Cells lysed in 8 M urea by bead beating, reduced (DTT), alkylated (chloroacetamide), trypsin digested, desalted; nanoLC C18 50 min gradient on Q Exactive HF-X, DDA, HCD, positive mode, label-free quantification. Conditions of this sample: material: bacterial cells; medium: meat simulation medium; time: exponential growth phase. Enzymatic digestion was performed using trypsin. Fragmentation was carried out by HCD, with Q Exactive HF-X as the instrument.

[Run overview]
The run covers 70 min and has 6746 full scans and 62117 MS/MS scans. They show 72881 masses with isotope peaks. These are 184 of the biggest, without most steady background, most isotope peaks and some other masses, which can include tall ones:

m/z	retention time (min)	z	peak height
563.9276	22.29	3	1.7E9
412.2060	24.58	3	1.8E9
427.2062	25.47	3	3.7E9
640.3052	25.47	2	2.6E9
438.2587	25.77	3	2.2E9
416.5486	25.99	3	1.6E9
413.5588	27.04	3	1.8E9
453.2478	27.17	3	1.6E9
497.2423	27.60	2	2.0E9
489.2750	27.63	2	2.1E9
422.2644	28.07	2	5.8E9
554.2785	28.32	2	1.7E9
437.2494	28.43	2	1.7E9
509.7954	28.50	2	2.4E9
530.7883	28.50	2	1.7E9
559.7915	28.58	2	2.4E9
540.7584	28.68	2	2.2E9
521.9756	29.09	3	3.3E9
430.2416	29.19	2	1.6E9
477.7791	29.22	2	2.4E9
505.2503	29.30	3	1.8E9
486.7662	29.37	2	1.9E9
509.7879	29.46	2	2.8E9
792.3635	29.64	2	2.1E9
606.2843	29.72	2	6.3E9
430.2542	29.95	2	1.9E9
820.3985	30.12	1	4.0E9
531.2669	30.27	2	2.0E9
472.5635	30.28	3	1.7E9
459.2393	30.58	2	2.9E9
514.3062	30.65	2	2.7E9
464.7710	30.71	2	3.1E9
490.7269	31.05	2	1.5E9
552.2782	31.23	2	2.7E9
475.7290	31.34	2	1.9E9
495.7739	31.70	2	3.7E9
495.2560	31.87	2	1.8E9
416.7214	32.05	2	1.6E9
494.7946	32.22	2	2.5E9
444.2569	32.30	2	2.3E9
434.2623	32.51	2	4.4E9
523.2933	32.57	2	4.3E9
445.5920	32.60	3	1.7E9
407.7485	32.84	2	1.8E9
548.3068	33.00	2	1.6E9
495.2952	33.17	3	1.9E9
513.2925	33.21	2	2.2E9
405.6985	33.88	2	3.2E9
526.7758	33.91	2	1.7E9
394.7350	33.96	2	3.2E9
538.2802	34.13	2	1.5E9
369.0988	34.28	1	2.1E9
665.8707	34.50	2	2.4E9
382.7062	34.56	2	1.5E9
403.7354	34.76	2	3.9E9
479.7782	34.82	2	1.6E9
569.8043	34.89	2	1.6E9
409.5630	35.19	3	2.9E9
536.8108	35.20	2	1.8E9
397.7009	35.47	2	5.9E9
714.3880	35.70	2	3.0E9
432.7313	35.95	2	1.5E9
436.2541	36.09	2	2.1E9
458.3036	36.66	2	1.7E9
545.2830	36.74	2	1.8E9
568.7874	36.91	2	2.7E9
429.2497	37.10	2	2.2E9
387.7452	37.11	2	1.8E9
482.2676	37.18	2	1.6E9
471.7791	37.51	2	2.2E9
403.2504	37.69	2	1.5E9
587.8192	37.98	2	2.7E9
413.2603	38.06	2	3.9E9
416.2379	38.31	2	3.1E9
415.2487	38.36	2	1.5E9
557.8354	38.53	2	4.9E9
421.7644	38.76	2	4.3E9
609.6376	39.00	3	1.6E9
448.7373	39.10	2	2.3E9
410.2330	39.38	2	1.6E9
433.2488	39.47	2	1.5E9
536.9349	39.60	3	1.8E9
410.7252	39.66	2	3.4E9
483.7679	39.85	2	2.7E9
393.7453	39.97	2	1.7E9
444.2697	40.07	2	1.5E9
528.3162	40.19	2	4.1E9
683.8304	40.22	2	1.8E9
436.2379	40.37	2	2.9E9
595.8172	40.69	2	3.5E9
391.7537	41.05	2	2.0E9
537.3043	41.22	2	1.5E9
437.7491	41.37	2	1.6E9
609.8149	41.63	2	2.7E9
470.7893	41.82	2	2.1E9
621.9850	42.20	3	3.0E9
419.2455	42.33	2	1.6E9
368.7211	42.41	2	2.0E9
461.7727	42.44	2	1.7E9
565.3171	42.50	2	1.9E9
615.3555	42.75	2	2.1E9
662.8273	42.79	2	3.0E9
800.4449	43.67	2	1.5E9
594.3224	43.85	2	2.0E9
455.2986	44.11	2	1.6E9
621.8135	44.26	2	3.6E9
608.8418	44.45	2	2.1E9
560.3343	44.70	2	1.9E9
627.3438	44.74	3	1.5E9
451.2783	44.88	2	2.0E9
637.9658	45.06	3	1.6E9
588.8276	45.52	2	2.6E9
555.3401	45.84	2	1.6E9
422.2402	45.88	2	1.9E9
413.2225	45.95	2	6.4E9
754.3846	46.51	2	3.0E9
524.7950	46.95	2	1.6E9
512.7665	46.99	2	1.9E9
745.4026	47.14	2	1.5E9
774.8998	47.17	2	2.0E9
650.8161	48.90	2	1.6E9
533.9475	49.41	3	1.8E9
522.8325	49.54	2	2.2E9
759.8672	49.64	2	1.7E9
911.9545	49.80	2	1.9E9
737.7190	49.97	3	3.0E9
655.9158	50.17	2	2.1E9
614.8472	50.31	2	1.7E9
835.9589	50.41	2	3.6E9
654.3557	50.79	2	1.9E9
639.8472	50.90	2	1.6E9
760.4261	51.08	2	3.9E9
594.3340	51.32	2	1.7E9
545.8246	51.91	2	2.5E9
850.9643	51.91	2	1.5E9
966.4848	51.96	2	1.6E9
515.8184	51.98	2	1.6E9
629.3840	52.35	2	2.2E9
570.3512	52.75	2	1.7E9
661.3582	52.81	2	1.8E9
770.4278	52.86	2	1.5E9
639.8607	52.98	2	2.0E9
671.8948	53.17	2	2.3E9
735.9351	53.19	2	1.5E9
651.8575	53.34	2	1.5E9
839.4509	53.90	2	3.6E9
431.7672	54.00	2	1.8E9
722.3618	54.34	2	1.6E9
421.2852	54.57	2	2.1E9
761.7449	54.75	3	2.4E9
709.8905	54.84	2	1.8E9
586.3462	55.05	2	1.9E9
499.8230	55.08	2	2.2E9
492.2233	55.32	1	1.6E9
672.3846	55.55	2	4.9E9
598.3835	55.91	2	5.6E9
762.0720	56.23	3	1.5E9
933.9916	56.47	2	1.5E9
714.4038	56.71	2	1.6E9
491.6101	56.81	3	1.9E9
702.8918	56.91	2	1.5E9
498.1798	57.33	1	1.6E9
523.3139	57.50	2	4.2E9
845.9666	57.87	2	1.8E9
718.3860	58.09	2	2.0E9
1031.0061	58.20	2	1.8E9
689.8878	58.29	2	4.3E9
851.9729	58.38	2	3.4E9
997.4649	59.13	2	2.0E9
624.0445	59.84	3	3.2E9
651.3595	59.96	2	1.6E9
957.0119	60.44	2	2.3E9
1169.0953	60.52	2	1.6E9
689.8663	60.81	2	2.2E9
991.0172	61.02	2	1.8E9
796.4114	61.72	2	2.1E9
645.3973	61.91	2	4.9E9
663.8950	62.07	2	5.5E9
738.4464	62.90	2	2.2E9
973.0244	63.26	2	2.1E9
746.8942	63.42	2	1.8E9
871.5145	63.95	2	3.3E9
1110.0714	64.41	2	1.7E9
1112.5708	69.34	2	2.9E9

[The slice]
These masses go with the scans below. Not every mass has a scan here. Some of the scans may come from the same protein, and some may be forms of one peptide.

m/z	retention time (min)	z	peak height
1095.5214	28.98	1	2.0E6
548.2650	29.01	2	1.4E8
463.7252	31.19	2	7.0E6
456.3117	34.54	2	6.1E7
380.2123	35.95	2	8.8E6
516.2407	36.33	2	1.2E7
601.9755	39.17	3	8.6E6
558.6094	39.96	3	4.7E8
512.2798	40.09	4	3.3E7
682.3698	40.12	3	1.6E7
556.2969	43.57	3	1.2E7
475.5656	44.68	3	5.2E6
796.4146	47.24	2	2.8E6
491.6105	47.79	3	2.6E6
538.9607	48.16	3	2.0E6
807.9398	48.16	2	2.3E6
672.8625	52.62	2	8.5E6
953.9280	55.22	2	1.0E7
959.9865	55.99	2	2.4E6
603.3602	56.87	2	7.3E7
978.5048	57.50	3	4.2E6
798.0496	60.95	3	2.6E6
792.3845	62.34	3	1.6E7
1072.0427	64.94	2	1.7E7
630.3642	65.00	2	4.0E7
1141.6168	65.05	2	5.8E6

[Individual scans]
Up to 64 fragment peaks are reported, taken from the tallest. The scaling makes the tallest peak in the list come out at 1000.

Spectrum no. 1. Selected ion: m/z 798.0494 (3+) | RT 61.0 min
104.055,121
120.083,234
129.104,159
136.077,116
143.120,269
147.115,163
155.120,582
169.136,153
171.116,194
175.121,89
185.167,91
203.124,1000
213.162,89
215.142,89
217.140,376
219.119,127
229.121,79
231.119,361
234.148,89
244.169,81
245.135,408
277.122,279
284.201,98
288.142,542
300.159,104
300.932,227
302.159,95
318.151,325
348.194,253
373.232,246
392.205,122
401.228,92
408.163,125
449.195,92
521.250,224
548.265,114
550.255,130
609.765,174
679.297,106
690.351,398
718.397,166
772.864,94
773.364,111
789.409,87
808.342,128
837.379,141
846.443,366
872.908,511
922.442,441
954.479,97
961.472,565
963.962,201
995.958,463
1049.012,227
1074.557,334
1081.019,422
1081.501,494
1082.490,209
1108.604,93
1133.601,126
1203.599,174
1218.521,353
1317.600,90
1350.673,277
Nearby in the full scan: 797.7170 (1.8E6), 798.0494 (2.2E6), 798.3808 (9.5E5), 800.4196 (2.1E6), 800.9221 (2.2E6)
Putative IDs:
#1 VMGIM(+15.99)VAENLVHC(+57.02)IEESDNSK picked at isotope +1 (99%)
Source protein: Copper-sensitive operon repressor (CKN69_03545, A0A5F0MGP9)
Labelled peaks:
- 203.124: a(2)
- 288.142: b(3)
- 872.908: y(15)(2+)
- 995.958: y(17)(2+)
- 922.442: y(16)(2+)
- 1081.019: y(19)(2+)
- 231.119: b(2)
- 1218.521: y(10)
- 1074.557: b(10)
- 318.151: internal GIM(+15.99)
- 348.194: y(3)
- 373.232: a(4)
- 1049.012: y(19)-CH4SO(2+)
- 963.962: y(17)-CH4SO(2+)
- 609.765: y(10)(2+)
- 147.115: y(1)
- 129.104: y(1)-H2O
- 837.379: y(14)(2+)
- 550.255: y(5)
- 808.342: y(7)
- 104.055: imm M
- 548.265: b(5)
- 773.364: y(13)(2+)+i
- 679.297: y(6)
- 300.159: internal VAE
- 302.159: internal MGI
- 772.864: y(13)(2+)
- 449.195: internal MGIM(+15.99)
- 401.228: b(4)
- 1317.600: y(11)
- 234.148: y(2)

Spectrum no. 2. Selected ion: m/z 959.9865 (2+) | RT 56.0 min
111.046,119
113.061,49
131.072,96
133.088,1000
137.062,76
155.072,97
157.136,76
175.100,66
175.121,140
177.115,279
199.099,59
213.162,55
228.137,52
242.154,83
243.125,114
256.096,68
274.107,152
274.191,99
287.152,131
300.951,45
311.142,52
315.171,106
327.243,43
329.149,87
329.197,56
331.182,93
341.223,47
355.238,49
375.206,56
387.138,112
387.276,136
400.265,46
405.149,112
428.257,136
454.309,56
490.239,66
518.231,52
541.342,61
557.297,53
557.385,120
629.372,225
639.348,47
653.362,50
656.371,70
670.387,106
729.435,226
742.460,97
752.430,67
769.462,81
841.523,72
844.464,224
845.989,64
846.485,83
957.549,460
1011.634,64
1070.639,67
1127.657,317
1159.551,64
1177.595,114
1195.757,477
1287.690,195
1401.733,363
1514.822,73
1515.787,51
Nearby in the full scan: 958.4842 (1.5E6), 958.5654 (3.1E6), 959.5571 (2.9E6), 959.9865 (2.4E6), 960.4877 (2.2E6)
Putative IDs:
#1 GESMINC(+57.02)GILDGDAVIVR (99%)
Source protein: LexA repressor (lexA, A0A2R8A0E7)
Labelled peaks:
- 957.549: y(9)
- 1401.733: y(13)
- 1127.657: y(11)
- 729.435: y(7)
- 844.464: y(8)
- 1287.690: y(12)
- 274.107: b(3)
- 175.121: y(1)
- 387.276: y(3)
- 557.385: y(5)
- 387.138: b(4)-H2O
- 405.149: b(4)
- 274.191: y(2)
- 1514.822: y(14)
- 256.096: b(3)-H2O
- 1070.639: y(10)
- 490.239: a(5)
- 518.231: b(5)

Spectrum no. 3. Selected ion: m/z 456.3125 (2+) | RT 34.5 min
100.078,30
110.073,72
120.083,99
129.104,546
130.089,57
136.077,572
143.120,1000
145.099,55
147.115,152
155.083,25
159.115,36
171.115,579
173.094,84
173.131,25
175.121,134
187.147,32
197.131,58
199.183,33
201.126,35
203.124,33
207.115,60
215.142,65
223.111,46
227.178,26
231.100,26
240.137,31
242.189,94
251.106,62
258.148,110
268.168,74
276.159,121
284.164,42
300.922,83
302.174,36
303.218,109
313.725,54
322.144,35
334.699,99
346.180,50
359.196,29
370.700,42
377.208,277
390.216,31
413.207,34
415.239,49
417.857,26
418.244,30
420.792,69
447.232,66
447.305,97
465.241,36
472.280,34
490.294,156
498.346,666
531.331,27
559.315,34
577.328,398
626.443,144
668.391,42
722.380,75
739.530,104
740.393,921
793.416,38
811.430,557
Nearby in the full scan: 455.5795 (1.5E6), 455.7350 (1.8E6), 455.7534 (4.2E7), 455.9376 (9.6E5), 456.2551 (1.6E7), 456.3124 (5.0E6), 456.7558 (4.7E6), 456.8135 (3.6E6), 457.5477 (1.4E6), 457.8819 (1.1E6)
Putative IDs:
#1 ATLKPIIR (98%)
Source protein: Nitroreductase family protein (CKN69_05850, A0A5F0MFJ2)
Labelled peaks:
- 498.346: y(4)
- 626.443: y(5)
- 175.121: y(1)
- 739.530: y(6)
- 447.305: prec-H2O(2+)
- 173.094: b(2)
- 268.168: b(3)-H2O
- 420.792: y(7)(2+)
- 145.099: a(2)
- 313.725: y(5)(2+)
- 155.083: b(2)-H2O

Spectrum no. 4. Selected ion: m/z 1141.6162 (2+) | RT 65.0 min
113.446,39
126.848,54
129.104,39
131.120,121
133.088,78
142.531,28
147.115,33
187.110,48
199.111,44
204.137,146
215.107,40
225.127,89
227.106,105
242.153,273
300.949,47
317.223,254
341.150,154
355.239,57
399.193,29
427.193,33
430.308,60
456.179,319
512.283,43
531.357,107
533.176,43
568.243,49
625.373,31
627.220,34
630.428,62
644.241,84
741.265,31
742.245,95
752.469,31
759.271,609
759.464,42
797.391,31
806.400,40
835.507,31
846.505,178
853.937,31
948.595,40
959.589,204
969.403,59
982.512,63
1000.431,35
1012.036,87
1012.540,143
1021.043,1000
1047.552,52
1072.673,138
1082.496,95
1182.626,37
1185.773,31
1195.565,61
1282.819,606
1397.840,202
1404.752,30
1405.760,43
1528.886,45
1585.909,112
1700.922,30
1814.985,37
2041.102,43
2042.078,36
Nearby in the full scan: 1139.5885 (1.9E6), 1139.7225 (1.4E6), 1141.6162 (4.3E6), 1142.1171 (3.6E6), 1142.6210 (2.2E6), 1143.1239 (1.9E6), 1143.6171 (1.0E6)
Putative IDs:
#1 LQPENDGMDPIILSEVTILGK (99%)
Source protein: LexA repressor (lexA, A0A2R8A0E7)
Labelled peaks:
- 1021.043: y(19)(2+)
- 1282.819: y(12)
- 456.179: internal PEND
- 242.153: b(2)
- 317.223: y(3)
- 959.589: y(9)
- 1397.840: y(13)
- 846.505: y(8)
- 341.150: internal PEN
- 204.137: y(2)
- 1012.540: y(19)-NH3(2+)
- 1072.673: y(10)
- 1585.909: y(15)
- 531.357: y(5)
- 227.106: internal PE
- 225.127: b(2)-NH3
- 1012.036: y(19)-H2O(2+)
- 644.241: internal PENDGM
- 630.428: y(6)
- 430.308: y(4)
- 187.110: y(2)-NH3
- 1528.886: y(14)
- 199.111: internal PE-CO
- 759.464: y(7)
- 129.104: y(1)-H2O
- 1814.985: y(17)
- 147.115: y(1)
- 1700.922: y(16)

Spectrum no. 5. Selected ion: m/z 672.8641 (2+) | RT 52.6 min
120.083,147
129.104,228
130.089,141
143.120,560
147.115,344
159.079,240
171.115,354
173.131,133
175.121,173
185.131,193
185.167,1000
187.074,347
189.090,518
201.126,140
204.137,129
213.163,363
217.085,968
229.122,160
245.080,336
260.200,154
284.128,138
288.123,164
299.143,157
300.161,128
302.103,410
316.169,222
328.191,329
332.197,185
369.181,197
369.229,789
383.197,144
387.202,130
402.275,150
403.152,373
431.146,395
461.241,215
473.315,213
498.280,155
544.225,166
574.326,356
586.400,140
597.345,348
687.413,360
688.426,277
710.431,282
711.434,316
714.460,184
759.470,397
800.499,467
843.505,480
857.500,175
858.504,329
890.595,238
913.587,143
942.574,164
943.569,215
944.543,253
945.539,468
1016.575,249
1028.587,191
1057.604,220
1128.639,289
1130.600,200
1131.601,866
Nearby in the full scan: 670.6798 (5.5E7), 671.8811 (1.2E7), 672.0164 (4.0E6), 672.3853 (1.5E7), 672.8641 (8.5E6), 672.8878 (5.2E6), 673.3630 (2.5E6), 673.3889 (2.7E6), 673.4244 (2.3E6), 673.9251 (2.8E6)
Putative IDs:
#1 SEADVEQIAAALK (99%)
Source protein: FadR family transcriptional regulator (CKN69_03040, A0A2R8A4G6)
Labelled peaks:
- 217.085: b(2)
- 189.090: a(2)
- 843.505: y(8)
- 403.152: b(4)
- 147.115: y(1)
- 1128.639: y(11)
- 129.104: y(1)-H2O
- 1057.604: y(10)
- 473.315: y(5)
- 714.460: y(7)
- 288.123: b(3)
- 942.574: y(9)
- 260.200: y(2)
- 402.275: y(4)
- 130.089: y(1)-NH3
- 586.400: y(6)
Likely also present: VIDASFIVEPPR, charge 2, m/z 671.88; its peaks: y(1) 175.121, b(2) 213.163, b(3) 328.191, y(3) 369.229, y(5) 597.345, y(6) 710.431, y(7) 857.500, y(10) 1130.600

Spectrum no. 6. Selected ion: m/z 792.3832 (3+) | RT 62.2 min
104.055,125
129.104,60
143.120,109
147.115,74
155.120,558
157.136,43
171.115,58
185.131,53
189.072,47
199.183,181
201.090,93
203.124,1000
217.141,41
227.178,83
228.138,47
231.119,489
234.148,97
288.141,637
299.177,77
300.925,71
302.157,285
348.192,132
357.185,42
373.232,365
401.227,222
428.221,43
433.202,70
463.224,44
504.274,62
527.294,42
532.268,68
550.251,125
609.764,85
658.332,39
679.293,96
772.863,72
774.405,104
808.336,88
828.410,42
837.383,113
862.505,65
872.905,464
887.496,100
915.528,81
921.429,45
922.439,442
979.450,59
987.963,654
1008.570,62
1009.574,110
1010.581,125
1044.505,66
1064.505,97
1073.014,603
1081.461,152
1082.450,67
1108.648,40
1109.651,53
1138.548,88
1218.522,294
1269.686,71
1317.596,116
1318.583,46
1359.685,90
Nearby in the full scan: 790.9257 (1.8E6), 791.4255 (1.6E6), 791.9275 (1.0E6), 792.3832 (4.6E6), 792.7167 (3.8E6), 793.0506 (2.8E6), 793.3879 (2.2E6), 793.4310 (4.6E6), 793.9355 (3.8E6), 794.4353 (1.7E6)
Putative IDs:
#1 VMGIMVAENLVHC(+57.02)IEESDNSK (99%)
Source protein: Copper-sensitive operon repressor (CKN69_03545, A0A5F0MGP9)
Labelled peaks:
- 203.124: a(2)
- 987.963: y(17)(2+)
- 288.141: b(3)
- 1073.014: y(19)(2+)
- 231.119: b(2)
- 872.905: y(15)(2+)
- 922.439: y(16)(2+)
- 373.232: a(4)
- 1218.522: y(10)
- 302.157: internal MGI
- 401.227: b(4)
- 1081.461: y(9)
- 348.192: y(3)
- 550.251: y(5)
- 104.055: imm M
- 1317.596: y(11)
- 837.383: y(14)(2+)
- 143.120: internal GI-CO
- 234.148: y(2)
- 1064.505: y(19)-NH3(2+)
- 679.293: y(6)
- 201.090: internal AE
- 808.336: y(7)
- 609.764: y(10)(2+)
- 147.115: y(1)
- 772.863: y(13)(2+)
- 433.202: internal MGIM
- 532.268: b(5)
- 1044.505: y(18)(2+)
- 504.274: a(5)
- 129.104: y(1)-H2O
- 979.450: y(17)-NH3(2+)
- 171.115: internal GI
- 228.138: internal NL
- 189.072: internal MG
- 921.429: y(8)
- 463.224: y(4)
- 428.221: internal AENL

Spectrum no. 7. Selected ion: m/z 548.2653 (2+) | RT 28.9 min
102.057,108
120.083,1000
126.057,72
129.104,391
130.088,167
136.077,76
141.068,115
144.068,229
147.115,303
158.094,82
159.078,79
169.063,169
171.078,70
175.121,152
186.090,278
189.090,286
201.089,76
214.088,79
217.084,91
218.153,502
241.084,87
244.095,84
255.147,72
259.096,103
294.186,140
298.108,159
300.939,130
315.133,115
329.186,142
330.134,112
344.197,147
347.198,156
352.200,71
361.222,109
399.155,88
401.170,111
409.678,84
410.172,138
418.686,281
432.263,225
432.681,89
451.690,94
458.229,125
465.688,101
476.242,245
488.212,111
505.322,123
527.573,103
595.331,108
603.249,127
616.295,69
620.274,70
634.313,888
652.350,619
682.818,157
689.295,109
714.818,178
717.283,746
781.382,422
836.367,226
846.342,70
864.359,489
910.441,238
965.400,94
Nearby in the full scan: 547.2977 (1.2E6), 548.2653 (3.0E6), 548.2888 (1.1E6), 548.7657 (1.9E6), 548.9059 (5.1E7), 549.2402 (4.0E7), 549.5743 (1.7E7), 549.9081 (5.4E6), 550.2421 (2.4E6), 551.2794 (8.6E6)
Putative IDs:
#1 ANEEGYASVR (99%)
Source protein: Nitroreductase family protein (CKN69_05850, A0A5F0MFJ2)
Labelled peaks:
- 717.283: b(7)-H2O
- 652.350: y(6)
- 781.382: y(7)
- 186.090: b(2)
- 910.441: y(8)
- 432.263: y(4)
- 169.063: b(2)-NH3
- 298.108: b(3)-NH3
- 175.121: y(1)
- 344.197: y(3)-NH3
- 315.133: b(3)
- 361.222: y(3)
- 102.057: imm E
- 595.331: y(5)
- 158.094: a(2)
- 136.077: imm Y
Likely also present: DTDRDNFM(+15.99)SAEEAK, charge 3, m/z 548.91; its peaks: y(1) 147.115, b(2) 217.084, y(2) 218.153, y(3) 347.198, y(4) 476.242, b(5) 603.249, y(6) 634.313, b(7) 864.359

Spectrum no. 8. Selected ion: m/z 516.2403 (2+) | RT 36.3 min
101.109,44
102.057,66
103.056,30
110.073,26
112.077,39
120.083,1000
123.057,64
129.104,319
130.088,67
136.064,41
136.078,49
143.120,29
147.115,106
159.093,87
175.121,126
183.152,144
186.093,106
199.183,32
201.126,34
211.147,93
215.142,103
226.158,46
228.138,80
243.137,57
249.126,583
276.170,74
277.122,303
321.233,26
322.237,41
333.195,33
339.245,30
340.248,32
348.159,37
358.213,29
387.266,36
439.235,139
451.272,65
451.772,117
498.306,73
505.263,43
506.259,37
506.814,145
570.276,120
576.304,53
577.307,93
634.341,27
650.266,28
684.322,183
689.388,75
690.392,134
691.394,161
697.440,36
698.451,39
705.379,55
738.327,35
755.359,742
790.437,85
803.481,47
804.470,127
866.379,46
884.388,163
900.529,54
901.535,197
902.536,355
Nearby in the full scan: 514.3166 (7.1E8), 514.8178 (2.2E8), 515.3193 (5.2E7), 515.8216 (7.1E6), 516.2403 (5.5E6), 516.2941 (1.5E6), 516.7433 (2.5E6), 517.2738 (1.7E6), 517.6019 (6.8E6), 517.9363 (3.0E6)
Putative IDs:
#1 FEANMYTR (99%)
Source protein: FadR family transcriptional regulator (CKN69_03040, A0A2R8A4G6)
Labelled peaks:
- 120.083: imm F
- 755.359: y(6)
- 249.126: a(2)
- 277.122: b(2)
- 684.322: y(5)
- 439.235: y(3)
- 175.121: y(1)
- 570.276: y(4)
- 276.170: y(2)
- 102.057: imm E
- 136.078: imm Y
- 348.159: b(3)
- 738.327: y(6)-NH3

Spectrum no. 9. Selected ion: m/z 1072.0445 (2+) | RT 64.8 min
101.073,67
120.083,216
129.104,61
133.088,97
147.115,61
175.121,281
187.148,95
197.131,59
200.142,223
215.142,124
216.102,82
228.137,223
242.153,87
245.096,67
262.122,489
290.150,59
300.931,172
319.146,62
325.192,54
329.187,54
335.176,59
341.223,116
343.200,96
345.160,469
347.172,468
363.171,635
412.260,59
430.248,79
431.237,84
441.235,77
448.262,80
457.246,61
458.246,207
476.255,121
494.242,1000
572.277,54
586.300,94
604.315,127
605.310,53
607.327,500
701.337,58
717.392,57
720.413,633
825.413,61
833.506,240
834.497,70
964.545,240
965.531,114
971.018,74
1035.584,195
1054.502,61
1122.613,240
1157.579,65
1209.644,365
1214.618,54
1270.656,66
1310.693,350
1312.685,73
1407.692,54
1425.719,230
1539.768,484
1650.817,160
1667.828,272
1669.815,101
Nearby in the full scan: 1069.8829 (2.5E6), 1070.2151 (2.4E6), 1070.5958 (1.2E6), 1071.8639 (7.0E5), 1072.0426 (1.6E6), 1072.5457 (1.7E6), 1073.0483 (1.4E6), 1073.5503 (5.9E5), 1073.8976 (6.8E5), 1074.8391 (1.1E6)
Putative IDs:
#1 FNTLQNDTSSAMILIFGDR (99%)
Source protein: Nitroreductase family protein (CKN69_05850, A0A5F0MFJ2)
Labelled peaks:
- 494.242: y(4)
- 363.171: b(3)
- 720.413: y(6)
- 607.327: y(5)
- 262.122: b(2)
- 1539.768: y(14)
- 345.160: b(3)-H2O
- 347.172: y(3)
- 1209.644: y(11)
- 1310.693: y(12)
- 175.121: y(1)
- 1667.828: y(15)
- 833.506: y(7)
- 1122.613: y(10)
- 964.545: y(8)
- 1425.719: y(13)
- 120.083: imm F
- 458.246: b(4)-H2O
- 1035.584: y(9)
- 604.315: b(5)
- 215.142: internal TL
- 476.255: b(4)
- 343.200: internal TLQ
- 187.148: internal TL-CO
- 586.300: b(5)-H2O
- 242.153: internal LQ
- 216.102: internal NT
- 448.262: a(4)
- 245.096: b(2)-NH3
- 101.073: imm Q
- 457.246: internal NTLQ
- 825.413: y(15)-H2O(2+)
- 335.176: a(3)
- 197.131: internal TL-H2O
- 290.150: y(2)
- 701.337: b(6)-NH3
- 329.187: internal NTL
- 325.192: internal TLQ-H2O

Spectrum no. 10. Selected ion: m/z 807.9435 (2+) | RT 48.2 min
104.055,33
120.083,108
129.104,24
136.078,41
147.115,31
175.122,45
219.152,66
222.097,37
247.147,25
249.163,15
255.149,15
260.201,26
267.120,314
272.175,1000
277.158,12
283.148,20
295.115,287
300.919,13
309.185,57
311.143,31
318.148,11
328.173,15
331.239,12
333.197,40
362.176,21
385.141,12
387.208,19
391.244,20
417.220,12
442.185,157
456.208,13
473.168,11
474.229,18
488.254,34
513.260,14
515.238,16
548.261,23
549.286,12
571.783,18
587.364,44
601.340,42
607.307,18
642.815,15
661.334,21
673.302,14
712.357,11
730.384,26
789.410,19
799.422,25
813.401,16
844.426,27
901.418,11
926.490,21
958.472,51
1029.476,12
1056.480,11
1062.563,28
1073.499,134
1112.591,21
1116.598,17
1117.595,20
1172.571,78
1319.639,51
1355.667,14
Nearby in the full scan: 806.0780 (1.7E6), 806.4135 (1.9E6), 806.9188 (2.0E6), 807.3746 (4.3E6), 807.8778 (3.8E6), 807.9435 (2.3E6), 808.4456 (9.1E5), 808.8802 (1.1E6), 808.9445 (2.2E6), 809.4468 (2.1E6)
Relative to scan 5, this peptide measures about 270.16 Da heavier. Recurring here: that scan's y(1) and y(2). Shifted by that mass: scan 5's b(4) to 673.302 (b(6) here).
Putative IDs:
#1 NRSEADVEQIAAALK (90%)
Source protein: FadR family transcriptional regulator (CKN69_03040, A0A2R8A4G6)
Labelled peaks:
- 147.115: y(1)
- 260.201: y(2)
- 799.422: prec-NH3(2+)
- 129.104: y(1)-H2O
- 607.307: b(11)(2+)
- 571.783: b(10)(2+)
- 515.238: b(9)(2+)
- 642.815: b(12)(2+)
- 1355.667: b(13)
- 673.302: b(6)
- 1029.476: b(9)
- 331.239: y(3)
- 901.418: b(8)
Likely also present: MYFVDNNEITDPR, charge 2, m/z 807.37; its peaks: y(1) 175.122, y(2) 272.175, b(2) 295.115, b(3) 442.185, y(4) 488.254, y(5) 601.340, y(6) 730.384, y(7) 844.426, y(8) 958.472, y(9) 1073.499, y(10) 1172.571, y(11) 1319.639

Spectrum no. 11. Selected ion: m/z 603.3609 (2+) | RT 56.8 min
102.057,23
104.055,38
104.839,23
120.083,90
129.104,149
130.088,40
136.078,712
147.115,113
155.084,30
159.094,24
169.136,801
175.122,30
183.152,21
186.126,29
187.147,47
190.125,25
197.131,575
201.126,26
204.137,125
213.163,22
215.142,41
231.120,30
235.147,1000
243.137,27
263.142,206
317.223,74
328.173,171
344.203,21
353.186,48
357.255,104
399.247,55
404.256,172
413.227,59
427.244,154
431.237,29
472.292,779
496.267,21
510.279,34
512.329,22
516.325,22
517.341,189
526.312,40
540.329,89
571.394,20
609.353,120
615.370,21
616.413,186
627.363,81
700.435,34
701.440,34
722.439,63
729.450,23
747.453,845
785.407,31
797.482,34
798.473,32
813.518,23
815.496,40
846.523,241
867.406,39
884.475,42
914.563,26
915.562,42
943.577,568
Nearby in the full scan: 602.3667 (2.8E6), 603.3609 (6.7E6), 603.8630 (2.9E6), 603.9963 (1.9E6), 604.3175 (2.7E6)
Putative IDs:
#1 YVPVMVLSIGK (99%)
Source protein: Nitroreductase family protein (CKN69_05850, A0A5F0MFJ2)
Labelled peaks:
- 235.147: a(2)
- 747.453: y(7)
- 169.136: internal VP-CO
- 472.292: y(9)(2+)
- 136.078: imm Y
- 197.131: internal VP
- 943.577: y(9)
- 846.523: y(8)
- 263.142: b(2)
- 517.341: y(5)
- 616.413: y(6)
- 404.256: y(4)
- 328.173: internal PVM
- 427.244: internal VPVM
- 129.104: y(1)-H2O
- 204.137: y(2)
- 147.115: y(1)
- 540.329: internal PVMVL
- 627.363: internal PVMVLS
- 317.223: y(3)
- 130.088: y(1)-NH3
- 104.055: imm M
- 231.120: internal VM
- 186.126: y(2)-H2O
- 431.237: internal MVLS
- 201.126: internal LS
- 729.450: y(7)-H2O
- 213.163: internal VL
- 344.203: internal MVL

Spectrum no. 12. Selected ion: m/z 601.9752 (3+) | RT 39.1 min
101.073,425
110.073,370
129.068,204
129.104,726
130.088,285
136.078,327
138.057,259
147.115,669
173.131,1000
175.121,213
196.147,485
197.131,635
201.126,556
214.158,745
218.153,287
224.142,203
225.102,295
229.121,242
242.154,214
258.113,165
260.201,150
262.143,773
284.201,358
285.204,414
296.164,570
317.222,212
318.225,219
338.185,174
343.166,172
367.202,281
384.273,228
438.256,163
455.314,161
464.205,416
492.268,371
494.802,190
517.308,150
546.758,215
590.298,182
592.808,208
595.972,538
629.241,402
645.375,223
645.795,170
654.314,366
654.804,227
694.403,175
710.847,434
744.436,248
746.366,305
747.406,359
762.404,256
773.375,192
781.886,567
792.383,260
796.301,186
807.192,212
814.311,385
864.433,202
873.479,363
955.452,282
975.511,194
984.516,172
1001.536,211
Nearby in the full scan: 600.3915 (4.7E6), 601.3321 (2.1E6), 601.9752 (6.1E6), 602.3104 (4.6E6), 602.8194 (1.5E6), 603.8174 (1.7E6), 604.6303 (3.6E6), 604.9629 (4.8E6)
Putative IDs:
#1 QIAALTNHYNTISDDK (99%)
Source protein: Nitroreductase family protein (CKN69_05850, A0A5F0MFJ2)
Labelled peaks:
- 262.143: y(2)
- 214.158: a(2)
- 129.104: y(1)-H2O
- 147.115: y(1)
- 296.164: b(3)-NH3
- 781.886: y(14)(2+)
- 595.972: prec-H2O(3+)
- 710.847: y(12)(2+)
- 101.073: a(1)
- 464.205: y(4)
- 110.073: imm H
- 136.078: imm Y
- 746.366: y(13)(2+)
- 130.088: y(1)-NH3
- 955.452: y(8)
- 367.202: b(4)-NH3
- 792.383: y(7)
- 546.758: y(9)(2+)
- 242.154: b(2)
- 224.142: b(2)-H2O
- 773.375: y(14)-NH3(2+)
- 694.403: b(7)-H2O
- 645.795: y(11)-NH3(2+)

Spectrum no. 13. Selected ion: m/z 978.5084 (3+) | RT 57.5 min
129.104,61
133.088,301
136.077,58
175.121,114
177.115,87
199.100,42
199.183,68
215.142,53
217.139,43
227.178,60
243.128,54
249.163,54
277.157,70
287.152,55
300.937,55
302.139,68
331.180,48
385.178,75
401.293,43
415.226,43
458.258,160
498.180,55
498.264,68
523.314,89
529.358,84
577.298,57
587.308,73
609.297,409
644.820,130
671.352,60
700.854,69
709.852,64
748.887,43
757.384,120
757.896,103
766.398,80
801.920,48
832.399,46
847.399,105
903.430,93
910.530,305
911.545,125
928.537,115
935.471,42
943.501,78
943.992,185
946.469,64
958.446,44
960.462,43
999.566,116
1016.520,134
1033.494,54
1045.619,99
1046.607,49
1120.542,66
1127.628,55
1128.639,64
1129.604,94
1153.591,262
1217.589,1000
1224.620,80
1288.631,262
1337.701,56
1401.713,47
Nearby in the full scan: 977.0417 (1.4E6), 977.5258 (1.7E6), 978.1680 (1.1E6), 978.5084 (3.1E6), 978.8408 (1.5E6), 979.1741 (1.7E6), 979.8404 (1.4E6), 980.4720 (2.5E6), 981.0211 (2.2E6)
Putative IDs:
#1 ISKEEMNAILTEATLAPSSVNM(+15.99)QPWR picked at isotope +1 (98%)
Source protein: Nitroreductase family protein (CKN69_05850, A0A5F0MFJ2)
Labelled peaks:
- 1217.589: y(10)
- 609.297: y(10)(2+)
- 1153.591: y(10)-CH4SO
- 1288.631: y(11)
- 1016.520: b(9)
- 644.820: y(11)(2+)
- 757.384: b(14)-H2O(2+)
- 175.121: y(1)
- 847.399: y(6)
- 1129.604: b(10)
- 903.430: b(8)
- 766.398: b(14)(2+)
- 1224.620: y(11)-CH4SO
- 587.308: b(5)
- 302.139: internal TEA
- 199.183: internal IL-CO
- 1120.542: y(9)
- 946.469: y(7)
- 227.178: internal IL
- 671.352: b(12)-H2O(2+)
- 577.298: y(10)-CH4SO(2+)
- 1033.494: y(8)
- 215.142: internal LT
- 1401.713: y(12)
- 832.399: b(7)
- 415.226: internal LTEA

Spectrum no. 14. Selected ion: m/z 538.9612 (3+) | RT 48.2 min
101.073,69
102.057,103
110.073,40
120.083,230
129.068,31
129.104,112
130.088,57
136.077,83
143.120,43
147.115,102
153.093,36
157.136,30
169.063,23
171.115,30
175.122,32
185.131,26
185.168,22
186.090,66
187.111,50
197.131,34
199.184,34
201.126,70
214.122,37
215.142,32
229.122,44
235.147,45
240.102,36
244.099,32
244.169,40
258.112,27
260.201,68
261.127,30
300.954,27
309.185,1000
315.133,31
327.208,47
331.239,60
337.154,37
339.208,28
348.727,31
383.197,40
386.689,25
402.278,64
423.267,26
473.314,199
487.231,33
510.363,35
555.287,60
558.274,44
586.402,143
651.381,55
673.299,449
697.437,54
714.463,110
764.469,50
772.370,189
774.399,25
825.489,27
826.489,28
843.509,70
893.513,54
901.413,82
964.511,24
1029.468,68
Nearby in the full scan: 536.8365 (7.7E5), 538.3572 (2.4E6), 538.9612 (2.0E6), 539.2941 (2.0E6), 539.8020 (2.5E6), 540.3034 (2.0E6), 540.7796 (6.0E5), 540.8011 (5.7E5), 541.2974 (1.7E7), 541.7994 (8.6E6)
The same neutral mass as scan 10, in a different charge state and at about the same time. Recurring here: that scan's b(6), b(8), b(9), y(1), y(2) and y(3).
Putative IDs:
#1 NRSEADVEQIAAALK (99%)
Source protein: FadR family transcriptional regulator (CKN69_03040, A0A2R8A4G6)
Labelled peaks:
- 673.299: b(6)
- 473.314: y(5)
- 772.370: b(7)
- 586.402: y(6)
- 129.104: y(1)-H2O
- 714.463: y(7)
- 102.057: imm E
- 147.115: y(1)
- 901.413: b(8)
- 843.509: y(8)
- 101.073: imm Q
- 260.201: y(2)
- 1029.468: b(9)
- 402.278: y(4)
- 331.239: y(3)
- 130.088: y(1)-NH3
- 697.437: y(7)-NH3
- 327.208: internal IAAA
- 558.274: b(5)
- 214.122: internal AAA
- 337.154: b(6)(2+)
- 487.231: b(4)
- 826.489: y(8)-NH3
- 825.489: y(8)-H2O
- 386.689: b(7)(2+)
Likely also present: ANELEVYLK, charge 2, m/z 539.80; its peaks: b(2) 186.090, b(3) 315.133, y(3) 423.267, y(5) 651.381, y(6) 764.469, y(7) 893.513

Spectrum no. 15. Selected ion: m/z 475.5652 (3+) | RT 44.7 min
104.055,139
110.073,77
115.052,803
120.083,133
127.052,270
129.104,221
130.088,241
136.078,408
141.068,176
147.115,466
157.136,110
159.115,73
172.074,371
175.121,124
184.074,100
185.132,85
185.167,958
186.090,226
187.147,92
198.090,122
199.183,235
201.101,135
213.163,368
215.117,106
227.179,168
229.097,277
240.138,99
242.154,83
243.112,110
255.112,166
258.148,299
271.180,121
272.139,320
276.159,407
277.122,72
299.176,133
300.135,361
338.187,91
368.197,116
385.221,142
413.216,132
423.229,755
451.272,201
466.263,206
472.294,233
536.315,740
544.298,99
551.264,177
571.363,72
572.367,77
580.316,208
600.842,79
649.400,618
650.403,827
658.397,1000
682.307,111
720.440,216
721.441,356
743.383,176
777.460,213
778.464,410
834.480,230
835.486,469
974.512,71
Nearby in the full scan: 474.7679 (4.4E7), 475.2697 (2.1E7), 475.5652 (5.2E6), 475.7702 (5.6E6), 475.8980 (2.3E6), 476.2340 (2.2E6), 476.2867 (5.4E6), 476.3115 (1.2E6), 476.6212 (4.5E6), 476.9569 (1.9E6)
Putative IDs:
#1 AAHN(+0.98)GVMYELYR (80%)
Source protein: FadR family transcriptional regulator (CKN69_03040, A0A2R8A4G6), if the peptide is right
Labelled peaks:
- 136.078: imm Y
- 580.316: y(4)
- 451.272: y(3)
- 551.264: b(6)
- 743.383: y(5)
- 104.055: imm M
- 175.121: y(1)
- 198.090: b(4)(2+)
- 682.307: b(7)
- 338.187: y(2)
- 110.073: imm H

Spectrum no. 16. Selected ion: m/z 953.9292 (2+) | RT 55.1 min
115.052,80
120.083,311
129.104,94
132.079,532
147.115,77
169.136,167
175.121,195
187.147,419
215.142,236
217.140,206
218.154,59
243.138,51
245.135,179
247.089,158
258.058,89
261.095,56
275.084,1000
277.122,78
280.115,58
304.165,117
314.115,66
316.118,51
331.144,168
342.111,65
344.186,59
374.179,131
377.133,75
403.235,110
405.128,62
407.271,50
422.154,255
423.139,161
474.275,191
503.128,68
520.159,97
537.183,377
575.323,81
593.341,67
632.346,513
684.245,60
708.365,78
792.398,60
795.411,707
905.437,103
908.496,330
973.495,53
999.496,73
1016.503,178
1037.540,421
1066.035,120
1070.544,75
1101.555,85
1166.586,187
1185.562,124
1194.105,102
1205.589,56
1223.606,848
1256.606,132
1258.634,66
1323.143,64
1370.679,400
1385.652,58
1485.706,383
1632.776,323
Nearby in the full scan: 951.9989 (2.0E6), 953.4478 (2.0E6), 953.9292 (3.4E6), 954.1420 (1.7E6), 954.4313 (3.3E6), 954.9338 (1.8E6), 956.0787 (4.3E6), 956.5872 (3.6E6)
Putative IDs:
#1 NC(+57.02)FDFGEEIYGTAVER (99%)
Source protein: Nitroreductase family protein (CKN69_05850, A0A5F0MFJ2)
Labelled peaks:
- 275.084: b(2)
- 1223.606: y(11)
- 795.411: y(7)
- 632.346: y(6)
- 1037.540: y(9)
- 1370.679: y(12)
- 1485.706: y(13)
- 537.183: b(4)
- 908.496: y(8)
- 1632.776: y(14)
- 120.083: imm F
- 422.154: b(3)
- 215.142: internal EI-CO
- 175.121: y(1)
- 474.275: y(4)
- 1166.586: y(10)
- 423.139: internal C(+57.02)FD
- 247.089: a(2)
- 304.165: y(2)
- 403.235: y(3)
- 520.159: b(4)-NH3
- 258.058: b(2)-NH3
- 575.323: y(5)
- 405.128: b(3)-NH3
- 1205.589: y(11)-H2O
- 243.138: internal EI
- 316.118: internal GEE

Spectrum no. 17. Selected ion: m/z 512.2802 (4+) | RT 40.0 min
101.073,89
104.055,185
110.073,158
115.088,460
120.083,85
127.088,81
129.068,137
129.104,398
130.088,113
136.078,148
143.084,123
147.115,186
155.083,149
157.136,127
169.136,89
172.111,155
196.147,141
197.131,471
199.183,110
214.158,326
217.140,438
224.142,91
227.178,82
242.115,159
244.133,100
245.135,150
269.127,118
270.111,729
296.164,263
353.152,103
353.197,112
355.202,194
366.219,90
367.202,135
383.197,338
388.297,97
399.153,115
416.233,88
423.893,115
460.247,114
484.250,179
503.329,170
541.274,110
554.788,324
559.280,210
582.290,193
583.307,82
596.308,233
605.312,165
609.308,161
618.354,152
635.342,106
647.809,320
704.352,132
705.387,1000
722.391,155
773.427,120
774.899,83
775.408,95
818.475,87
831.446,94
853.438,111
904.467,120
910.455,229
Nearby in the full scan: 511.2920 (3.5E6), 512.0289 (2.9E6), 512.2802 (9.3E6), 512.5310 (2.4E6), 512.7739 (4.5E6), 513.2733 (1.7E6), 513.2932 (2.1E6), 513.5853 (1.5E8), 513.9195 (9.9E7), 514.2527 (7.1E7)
Putative IDs:
#1 QIAALTNHYNTISDDKLK picked at isotope +1 (90%)
Source protein: Nitroreductase family protein (CKN69_05850, A0A5F0MFJ2)
Labelled peaks:
- 705.387: y(6)
- 129.104: y(1)-H2O
- 214.158: a(2)
- 554.788: b(10)-H2O(2+)
- 296.164: b(3)-NH3
- 147.115: y(1)
- 503.329: y(4)
- 605.312: b(11)-H2O(2+)
- 110.073: imm H
- 618.354: y(5)
- 136.078: imm Y
- 367.202: b(4)-NH3
- 130.088: y(1)-NH3
- 353.197: y(6)(2+)
- 388.297: y(3)
- 831.446: y(14)(2+)
- 224.142: b(2)-H2O
- 366.219: b(4)-H2O
- 101.073: a(1)
- 416.233: b(8)-H2O(2+)
- 818.475: y(7)
- 774.899: y(13)(2+)

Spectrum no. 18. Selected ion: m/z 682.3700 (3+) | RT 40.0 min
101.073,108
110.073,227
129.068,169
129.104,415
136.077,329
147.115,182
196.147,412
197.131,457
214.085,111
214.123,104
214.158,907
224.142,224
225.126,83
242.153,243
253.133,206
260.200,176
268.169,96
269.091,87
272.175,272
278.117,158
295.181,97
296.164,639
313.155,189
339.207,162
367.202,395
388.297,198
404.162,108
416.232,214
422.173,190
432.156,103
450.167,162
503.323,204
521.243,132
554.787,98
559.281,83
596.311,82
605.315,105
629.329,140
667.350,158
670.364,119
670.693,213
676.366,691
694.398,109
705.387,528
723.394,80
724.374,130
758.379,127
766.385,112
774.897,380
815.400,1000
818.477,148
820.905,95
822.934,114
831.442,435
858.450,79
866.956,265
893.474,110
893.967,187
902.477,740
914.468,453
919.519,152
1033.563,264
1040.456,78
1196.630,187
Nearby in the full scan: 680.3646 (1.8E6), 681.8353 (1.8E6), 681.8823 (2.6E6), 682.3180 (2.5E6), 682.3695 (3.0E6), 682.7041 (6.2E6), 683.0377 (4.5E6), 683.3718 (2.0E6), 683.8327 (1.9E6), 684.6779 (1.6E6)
Relative to scan 12, this peptide measures about 241.18 Da heavier. Shared peaks include that scan's b(2) and y(1). Moved by the same mass, divided by the ion's charge: scan 12's y(2) to 503.323 (y(4) here), y(4) to 705.387 (y(6) here), y(7) to 1033.563 (y(9) here), y(8) to 1196.630 (y(10) here), y(9)(2+) to 667.350 (y(11)(2+) here).
Putative IDs:
#1 QIAALTNHYNTISDDKLK (99%)
Source protein: Nitroreductase family protein (CKN69_05850, A0A5F0MFJ2)
Labelled peaks:
- 214.158: a(2)
- 902.477: y(16)(2+)
- 676.366: prec-H2O(3+)
- 296.164: b(3)-NH3
- 705.387: y(6)
- 831.442: y(14)(2+)
- 129.104: y(1)-H2O
- 367.202: b(4)-NH3
- 774.897: y(13)(2+)
- 136.077: imm Y
- 866.956: y(15)(2+)
- 1033.563: y(9)
- 242.153: b(2)
- 110.073: imm H
- 224.142: b(2)-H2O
- 416.232: b(8)-H2O(2+)
- 503.323: y(4)
- 388.297: y(3)
- 1196.630: y(10)
- 893.967: y(16)-NH3(2+)
- 147.115: y(1)
- 260.200: y(2)
- 278.117: internal YN
- 667.350: y(11)(2+)
- 919.519: y(8)
- 818.477: y(7)
- 724.374: y(12)(2+)
- 766.385: y(13)-NH3(2+)
- 893.474: y(16)-H2O(2+)
- 694.398: b(7)-H2O
- 101.073: a(1)
- 605.315: b(11)-H2O(2+)
- 554.787: b(10)-H2O(2+)
- 295.181: b(3)-H2O
- 225.126: b(2)-NH3
- 858.450: y(15)-NH3(2+)

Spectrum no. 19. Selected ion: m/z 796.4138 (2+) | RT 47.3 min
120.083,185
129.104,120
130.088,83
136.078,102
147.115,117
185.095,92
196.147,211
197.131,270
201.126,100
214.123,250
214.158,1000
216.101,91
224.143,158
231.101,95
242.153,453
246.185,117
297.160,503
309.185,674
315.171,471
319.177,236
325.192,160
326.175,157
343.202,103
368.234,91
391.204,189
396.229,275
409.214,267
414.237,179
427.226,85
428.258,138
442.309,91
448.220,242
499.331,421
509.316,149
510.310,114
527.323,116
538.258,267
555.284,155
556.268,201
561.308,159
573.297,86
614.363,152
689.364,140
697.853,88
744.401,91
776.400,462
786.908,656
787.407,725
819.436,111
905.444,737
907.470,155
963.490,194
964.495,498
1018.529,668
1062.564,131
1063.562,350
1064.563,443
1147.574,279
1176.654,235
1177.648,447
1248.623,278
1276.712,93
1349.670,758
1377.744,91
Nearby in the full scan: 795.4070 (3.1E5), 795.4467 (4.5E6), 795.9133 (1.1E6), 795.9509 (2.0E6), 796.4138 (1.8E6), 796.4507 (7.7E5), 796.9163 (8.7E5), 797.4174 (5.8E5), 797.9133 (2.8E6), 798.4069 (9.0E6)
Putative IDs:
#1 QITTEIESQIESGR picked at isotope +1 (99%)
Source protein: FadR family transcriptional regulator (CKN69_03040, A0A2R8A4G6)
Labelled peaks:
- 214.158: a(2)
- 1349.670: y(12)
- 905.444: y(8)
- 787.407: prec-NH3(2+)
- 1018.529: y(9)
- 786.908: prec-H2O(2+)
- 776.400: y(7)
- 242.153: b(2)
- 1147.574: y(10)
- 1248.623: y(11)
- 448.220: y(4)
- 319.177: y(3)
- 556.268: b(5)-NH3
- 325.192: b(3)-H2O
- 561.308: y(5)
- 224.143: b(2)-H2O
- 326.175: b(3)-NH3
- 555.284: b(5)-H2O
- 689.364: y(6)
- 343.202: b(3)
- 231.101: internal TE
- 216.101: internal SQ
- 573.297: b(5)
- 427.226: b(4)-NH3

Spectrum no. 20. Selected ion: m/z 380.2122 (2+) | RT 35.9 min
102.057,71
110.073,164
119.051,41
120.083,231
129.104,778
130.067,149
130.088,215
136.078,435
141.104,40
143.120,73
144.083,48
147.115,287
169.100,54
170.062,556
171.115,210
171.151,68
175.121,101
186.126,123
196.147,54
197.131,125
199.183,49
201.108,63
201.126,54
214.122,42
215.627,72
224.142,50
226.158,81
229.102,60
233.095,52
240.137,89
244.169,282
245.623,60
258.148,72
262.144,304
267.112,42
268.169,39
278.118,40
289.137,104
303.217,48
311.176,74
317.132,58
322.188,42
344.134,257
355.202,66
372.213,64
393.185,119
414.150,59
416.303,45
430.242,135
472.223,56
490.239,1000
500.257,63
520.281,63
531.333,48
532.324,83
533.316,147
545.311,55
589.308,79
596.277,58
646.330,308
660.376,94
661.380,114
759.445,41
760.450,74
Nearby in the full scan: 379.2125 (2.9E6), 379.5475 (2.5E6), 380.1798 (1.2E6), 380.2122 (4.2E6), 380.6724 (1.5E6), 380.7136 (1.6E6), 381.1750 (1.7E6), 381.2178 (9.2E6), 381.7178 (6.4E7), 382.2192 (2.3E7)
Putative IDs:
#1 LGVPMDK (99%)
Source protein: LexA repressor (lexA, A0A2R8A0E7)
Labelled peaks:
- 490.239: y(4)
- 129.104: y(1)-H2O
- 646.330: y(6)
- 262.144: y(2)
- 147.115: y(1)
- 344.134: internal PMD
- 130.088: y(1)-NH3
- 171.115: b(2)
- 393.185: y(3)
- 589.308: y(5)
- 143.120: a(2)
- 245.623: y(4)(2+)

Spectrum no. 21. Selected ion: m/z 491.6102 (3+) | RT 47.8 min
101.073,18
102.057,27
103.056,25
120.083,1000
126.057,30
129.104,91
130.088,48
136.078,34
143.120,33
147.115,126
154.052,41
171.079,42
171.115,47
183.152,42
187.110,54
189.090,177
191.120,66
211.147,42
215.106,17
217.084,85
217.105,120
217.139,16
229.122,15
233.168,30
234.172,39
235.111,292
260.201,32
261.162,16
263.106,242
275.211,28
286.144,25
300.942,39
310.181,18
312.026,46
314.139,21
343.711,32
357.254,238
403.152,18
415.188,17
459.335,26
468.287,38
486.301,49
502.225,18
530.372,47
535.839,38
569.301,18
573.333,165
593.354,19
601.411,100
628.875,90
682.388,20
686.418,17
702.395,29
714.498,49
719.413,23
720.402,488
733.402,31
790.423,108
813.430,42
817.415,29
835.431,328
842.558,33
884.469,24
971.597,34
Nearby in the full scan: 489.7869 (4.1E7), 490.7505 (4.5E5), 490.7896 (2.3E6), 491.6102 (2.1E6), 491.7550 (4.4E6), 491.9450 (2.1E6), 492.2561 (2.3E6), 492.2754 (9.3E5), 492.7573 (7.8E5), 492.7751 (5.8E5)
Compared with scan 5, this peptide measures about 128.10 Da heavier. Recurring here: scan 5's b(2), b(4) and y(1). Moved by the same mass: scan 5's y(4) to 530.372 (y(5) here), y(5) to 601.411 (y(6) here), y(6) to 714.498 (y(7) here), y(7) to 842.558 (y(8) here), y(8) to 971.597 (y(9) here).
Putative IDs:
#1 SEADVEQIAAALKK (99%)
Source protein: FadR family transcriptional regulator (CKN69_03040, A0A2R8A4G6)
Labelled peaks:
- 189.090: a(2)
- 147.115: y(1)
- 601.411: y(6)
- 129.104: y(1)-H2O
- 628.875: y(12)(2+)
- 217.084: b(2)
- 486.301: y(9)(2+)
- 714.498: y(7)
- 130.088: y(1)-NH3
- 530.372: y(5)
- 535.839: y(10)(2+)
- 971.597: y(9)
- 842.558: y(8)
- 275.211: y(2)
- 102.057: imm E
- 459.335: y(4)
- 593.354: y(11)(2+)
- 403.152: b(4)
- 101.073: imm Q
- 502.225: b(5)
Likely also present: FDFSEPIK, charge 2, m/z 491.76; its peaks: y(2) 260.201, b(2) 263.106, y(3) 357.254, y(5) 573.333, y(6) 720.402, y(7) 835.431

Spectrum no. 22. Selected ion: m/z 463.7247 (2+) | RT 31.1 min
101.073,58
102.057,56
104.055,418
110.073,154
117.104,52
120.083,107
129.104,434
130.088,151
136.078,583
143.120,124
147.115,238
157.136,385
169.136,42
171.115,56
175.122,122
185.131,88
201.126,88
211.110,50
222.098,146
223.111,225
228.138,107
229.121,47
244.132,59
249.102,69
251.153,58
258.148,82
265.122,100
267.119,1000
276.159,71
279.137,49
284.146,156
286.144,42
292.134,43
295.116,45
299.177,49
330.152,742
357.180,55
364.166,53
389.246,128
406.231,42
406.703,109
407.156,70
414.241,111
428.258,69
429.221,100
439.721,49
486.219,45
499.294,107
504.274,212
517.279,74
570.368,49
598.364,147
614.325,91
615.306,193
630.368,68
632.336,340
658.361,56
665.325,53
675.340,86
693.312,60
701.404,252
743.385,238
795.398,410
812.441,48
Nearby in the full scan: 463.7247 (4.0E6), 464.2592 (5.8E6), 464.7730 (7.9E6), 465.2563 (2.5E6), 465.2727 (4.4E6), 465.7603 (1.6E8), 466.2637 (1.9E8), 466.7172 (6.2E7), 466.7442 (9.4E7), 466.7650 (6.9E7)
Putative IDs:
#1 MYQDLEK (99%)
Source protein: FadR family transcriptional regulator (CKN69_03040, A0A2R8A4G6)
Labelled peaks:
- 267.119: a(2)
- 136.078: imm Y
- 129.104: y(1)-H2O
- 104.055: imm M
- 795.398: y(6)
- 632.336: y(5)
- 147.115: y(1)
- 504.274: y(4)
- 615.306: y(5)-NH3
- 130.088: y(1)-NH3
- 389.246: y(3)
- 614.325: y(5)-H2O
- 201.126: internal DL-CO
- 258.148: y(2)-H2O
- 276.159: y(2)
- 101.073: imm Q
- 102.057: imm E
- 357.180: internal QDL
- 229.121: internal DL
- 295.116: b(2)
- 292.134: internal YQ

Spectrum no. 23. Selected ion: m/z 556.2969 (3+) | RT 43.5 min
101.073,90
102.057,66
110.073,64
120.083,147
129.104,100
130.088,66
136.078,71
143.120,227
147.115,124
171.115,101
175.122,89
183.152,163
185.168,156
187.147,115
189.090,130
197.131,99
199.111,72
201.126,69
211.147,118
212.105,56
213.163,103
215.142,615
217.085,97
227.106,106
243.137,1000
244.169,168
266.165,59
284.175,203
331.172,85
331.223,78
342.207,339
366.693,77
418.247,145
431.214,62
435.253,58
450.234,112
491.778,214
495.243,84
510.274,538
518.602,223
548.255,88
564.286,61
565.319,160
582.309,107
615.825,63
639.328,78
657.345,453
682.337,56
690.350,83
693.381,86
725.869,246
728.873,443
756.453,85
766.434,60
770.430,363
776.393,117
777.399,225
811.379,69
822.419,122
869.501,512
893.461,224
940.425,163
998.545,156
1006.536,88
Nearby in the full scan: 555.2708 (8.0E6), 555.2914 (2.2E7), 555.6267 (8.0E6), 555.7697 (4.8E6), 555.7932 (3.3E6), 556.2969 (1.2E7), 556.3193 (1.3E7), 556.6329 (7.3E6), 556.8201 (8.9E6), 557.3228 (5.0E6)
Putative IDs:
#1 IPPESHLAEQFGVSR (99%)
Source protein: FadR family transcriptional regulator (CKN69_03040, A0A2R8A4G6)
Labelled peaks:
- 728.873: y(13)(2+)
- 777.399: y(14)(2+)
- 893.461: y(8)
- 518.602: y(14)(3+)
- 183.152: a(2)
- 565.319: y(5)
- 120.083: imm F
- 418.247: y(4)
- 822.419: y(7)
- 211.147: b(2)
- 101.073: imm Q
- 175.122: y(1)
- 548.255: internal PPESH
- 1006.536: y(9)
- 693.381: y(6)
- 331.172: b(6)(2+)
- 102.057: imm E
- 110.073: imm H
- 615.825: y(11)(2+)
- 564.286: internal PESHL
Likely also present: IEVIFPEHK, charge 2, m/z 556.32; its peaks: y(1) 147.115, b(2) 243.137, y(2) 284.175, b(3) 342.207, y(4) 510.274, y(5) 657.345, y(6) 770.430, y(7) 869.501, y(8) 998.545

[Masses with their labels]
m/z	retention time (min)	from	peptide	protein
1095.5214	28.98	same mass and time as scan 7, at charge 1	ANEEGYASVR	Nitroreductase family protein (A0A5F0MFJ2)
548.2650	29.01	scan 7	ANEEGYASVR	Nitroreductase family protein (A0A5F0MFJ2)
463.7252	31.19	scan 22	MYQDLEK	FadR family transcriptional regulator (A0A2R8A4G6)
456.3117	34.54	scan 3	ATLKPIIR	Nitroreductase family protein (A0A5F0MFJ2)
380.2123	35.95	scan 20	LGVPMDK	lexA
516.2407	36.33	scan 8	FEANMYTR	FadR family transcriptional regulator (A0A2R8A4G6)
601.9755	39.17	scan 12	QIAALTNHYNTISDDK	Nitroreductase family protein (A0A5F0MFJ2)
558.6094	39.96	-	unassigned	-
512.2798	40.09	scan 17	QIAALTNHYNTISDDKLK picked at isotope +1	Nitroreductase family protein (A0A5F0MFJ2)
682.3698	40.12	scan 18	QIAALTNHYNTISDDKLK	Nitroreductase family protein (A0A5F0MFJ2)
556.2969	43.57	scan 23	IPPESHLAEQFGVSR	FadR family transcriptional regulator (A0A2R8A4G6)
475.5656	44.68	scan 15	AAHN(+0.98)GVMYELYR (uncertain)	FadR family transcriptional regulator (A0A2R8A4G6), if the peptide is right
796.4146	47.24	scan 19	QITTEIESQIESGR picked at isotope +1	FadR family transcriptional regulator (A0A2R8A4G6)
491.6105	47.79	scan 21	SEADVEQIAAALKK	FadR family transcriptional regulator (A0A2R8A4G6)
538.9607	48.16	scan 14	NRSEADVEQIAAALK	FadR family transcriptional regulator (A0A2R8A4G6)
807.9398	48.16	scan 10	NRSEADVEQIAAALK	FadR family transcriptional regulator (A0A2R8A4G6)
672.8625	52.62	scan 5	SEADVEQIAAALK	FadR family transcriptional regulator (A0A2R8A4G6)
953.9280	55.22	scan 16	NC(+57.02)FDFGEEIYGTAVER	Nitroreductase family protein (A0A5F0MFJ2)
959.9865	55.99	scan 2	GESMINC(+57.02)GILDGDAVIVR	lexA
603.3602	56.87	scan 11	YVPVMVLSIGK	Nitroreductase family protein (A0A5F0MFJ2)
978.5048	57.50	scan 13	ISKEEMNAILTEATLAPSSVNM(+15.99)QPWR picked at isotope +1	Nitroreductase family protein (A0A5F0MFJ2)
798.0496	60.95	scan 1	VMGIM(+15.99)VAENLVHC(+57.02)IEESDNSK picked at isotope +1	Copper-sensitive operon repressor (A0A5F0MGP9)
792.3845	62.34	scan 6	VMGIMVAENLVHC(+57.02)IEESDNSK	Copper-sensitive operon repressor (A0A5F0MGP9)
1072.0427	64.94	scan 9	FNTLQNDTSSAMILIFGDR	Nitroreductase family protein (A0A5F0MFJ2)
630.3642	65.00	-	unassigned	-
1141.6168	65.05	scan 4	LQPENDGMDPIILSEVTILGK	lexA

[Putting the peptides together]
- Scans 2, 4 and 20: 3 peptides of LexA repressor (lexA, A0A2R8A0E7). These scans cover residues 77-83, 126-143 and 177-197 of its 207 residues.
- Scans 3, 7, 9, 11, 12, 13, 16, 17 and 18: 8 peptides of Nitroreductase family protein (CKN69_05850, A0A5F0MFJ2). These scans cover residues 25-50, 61-103, 114-131 and 178-198 of its 208 residues.
- Scans 5, 8, 10, 14, 19, 21, 22 and 23: 7 peptides of FadR family transcriptional regulator (CKN69_03040, A0A2R8A4G6). These scans cover residues 12-25, 32-46, 78-85, 112-127 and 177-183 of its 217 residues. Scan 15 may belong here too.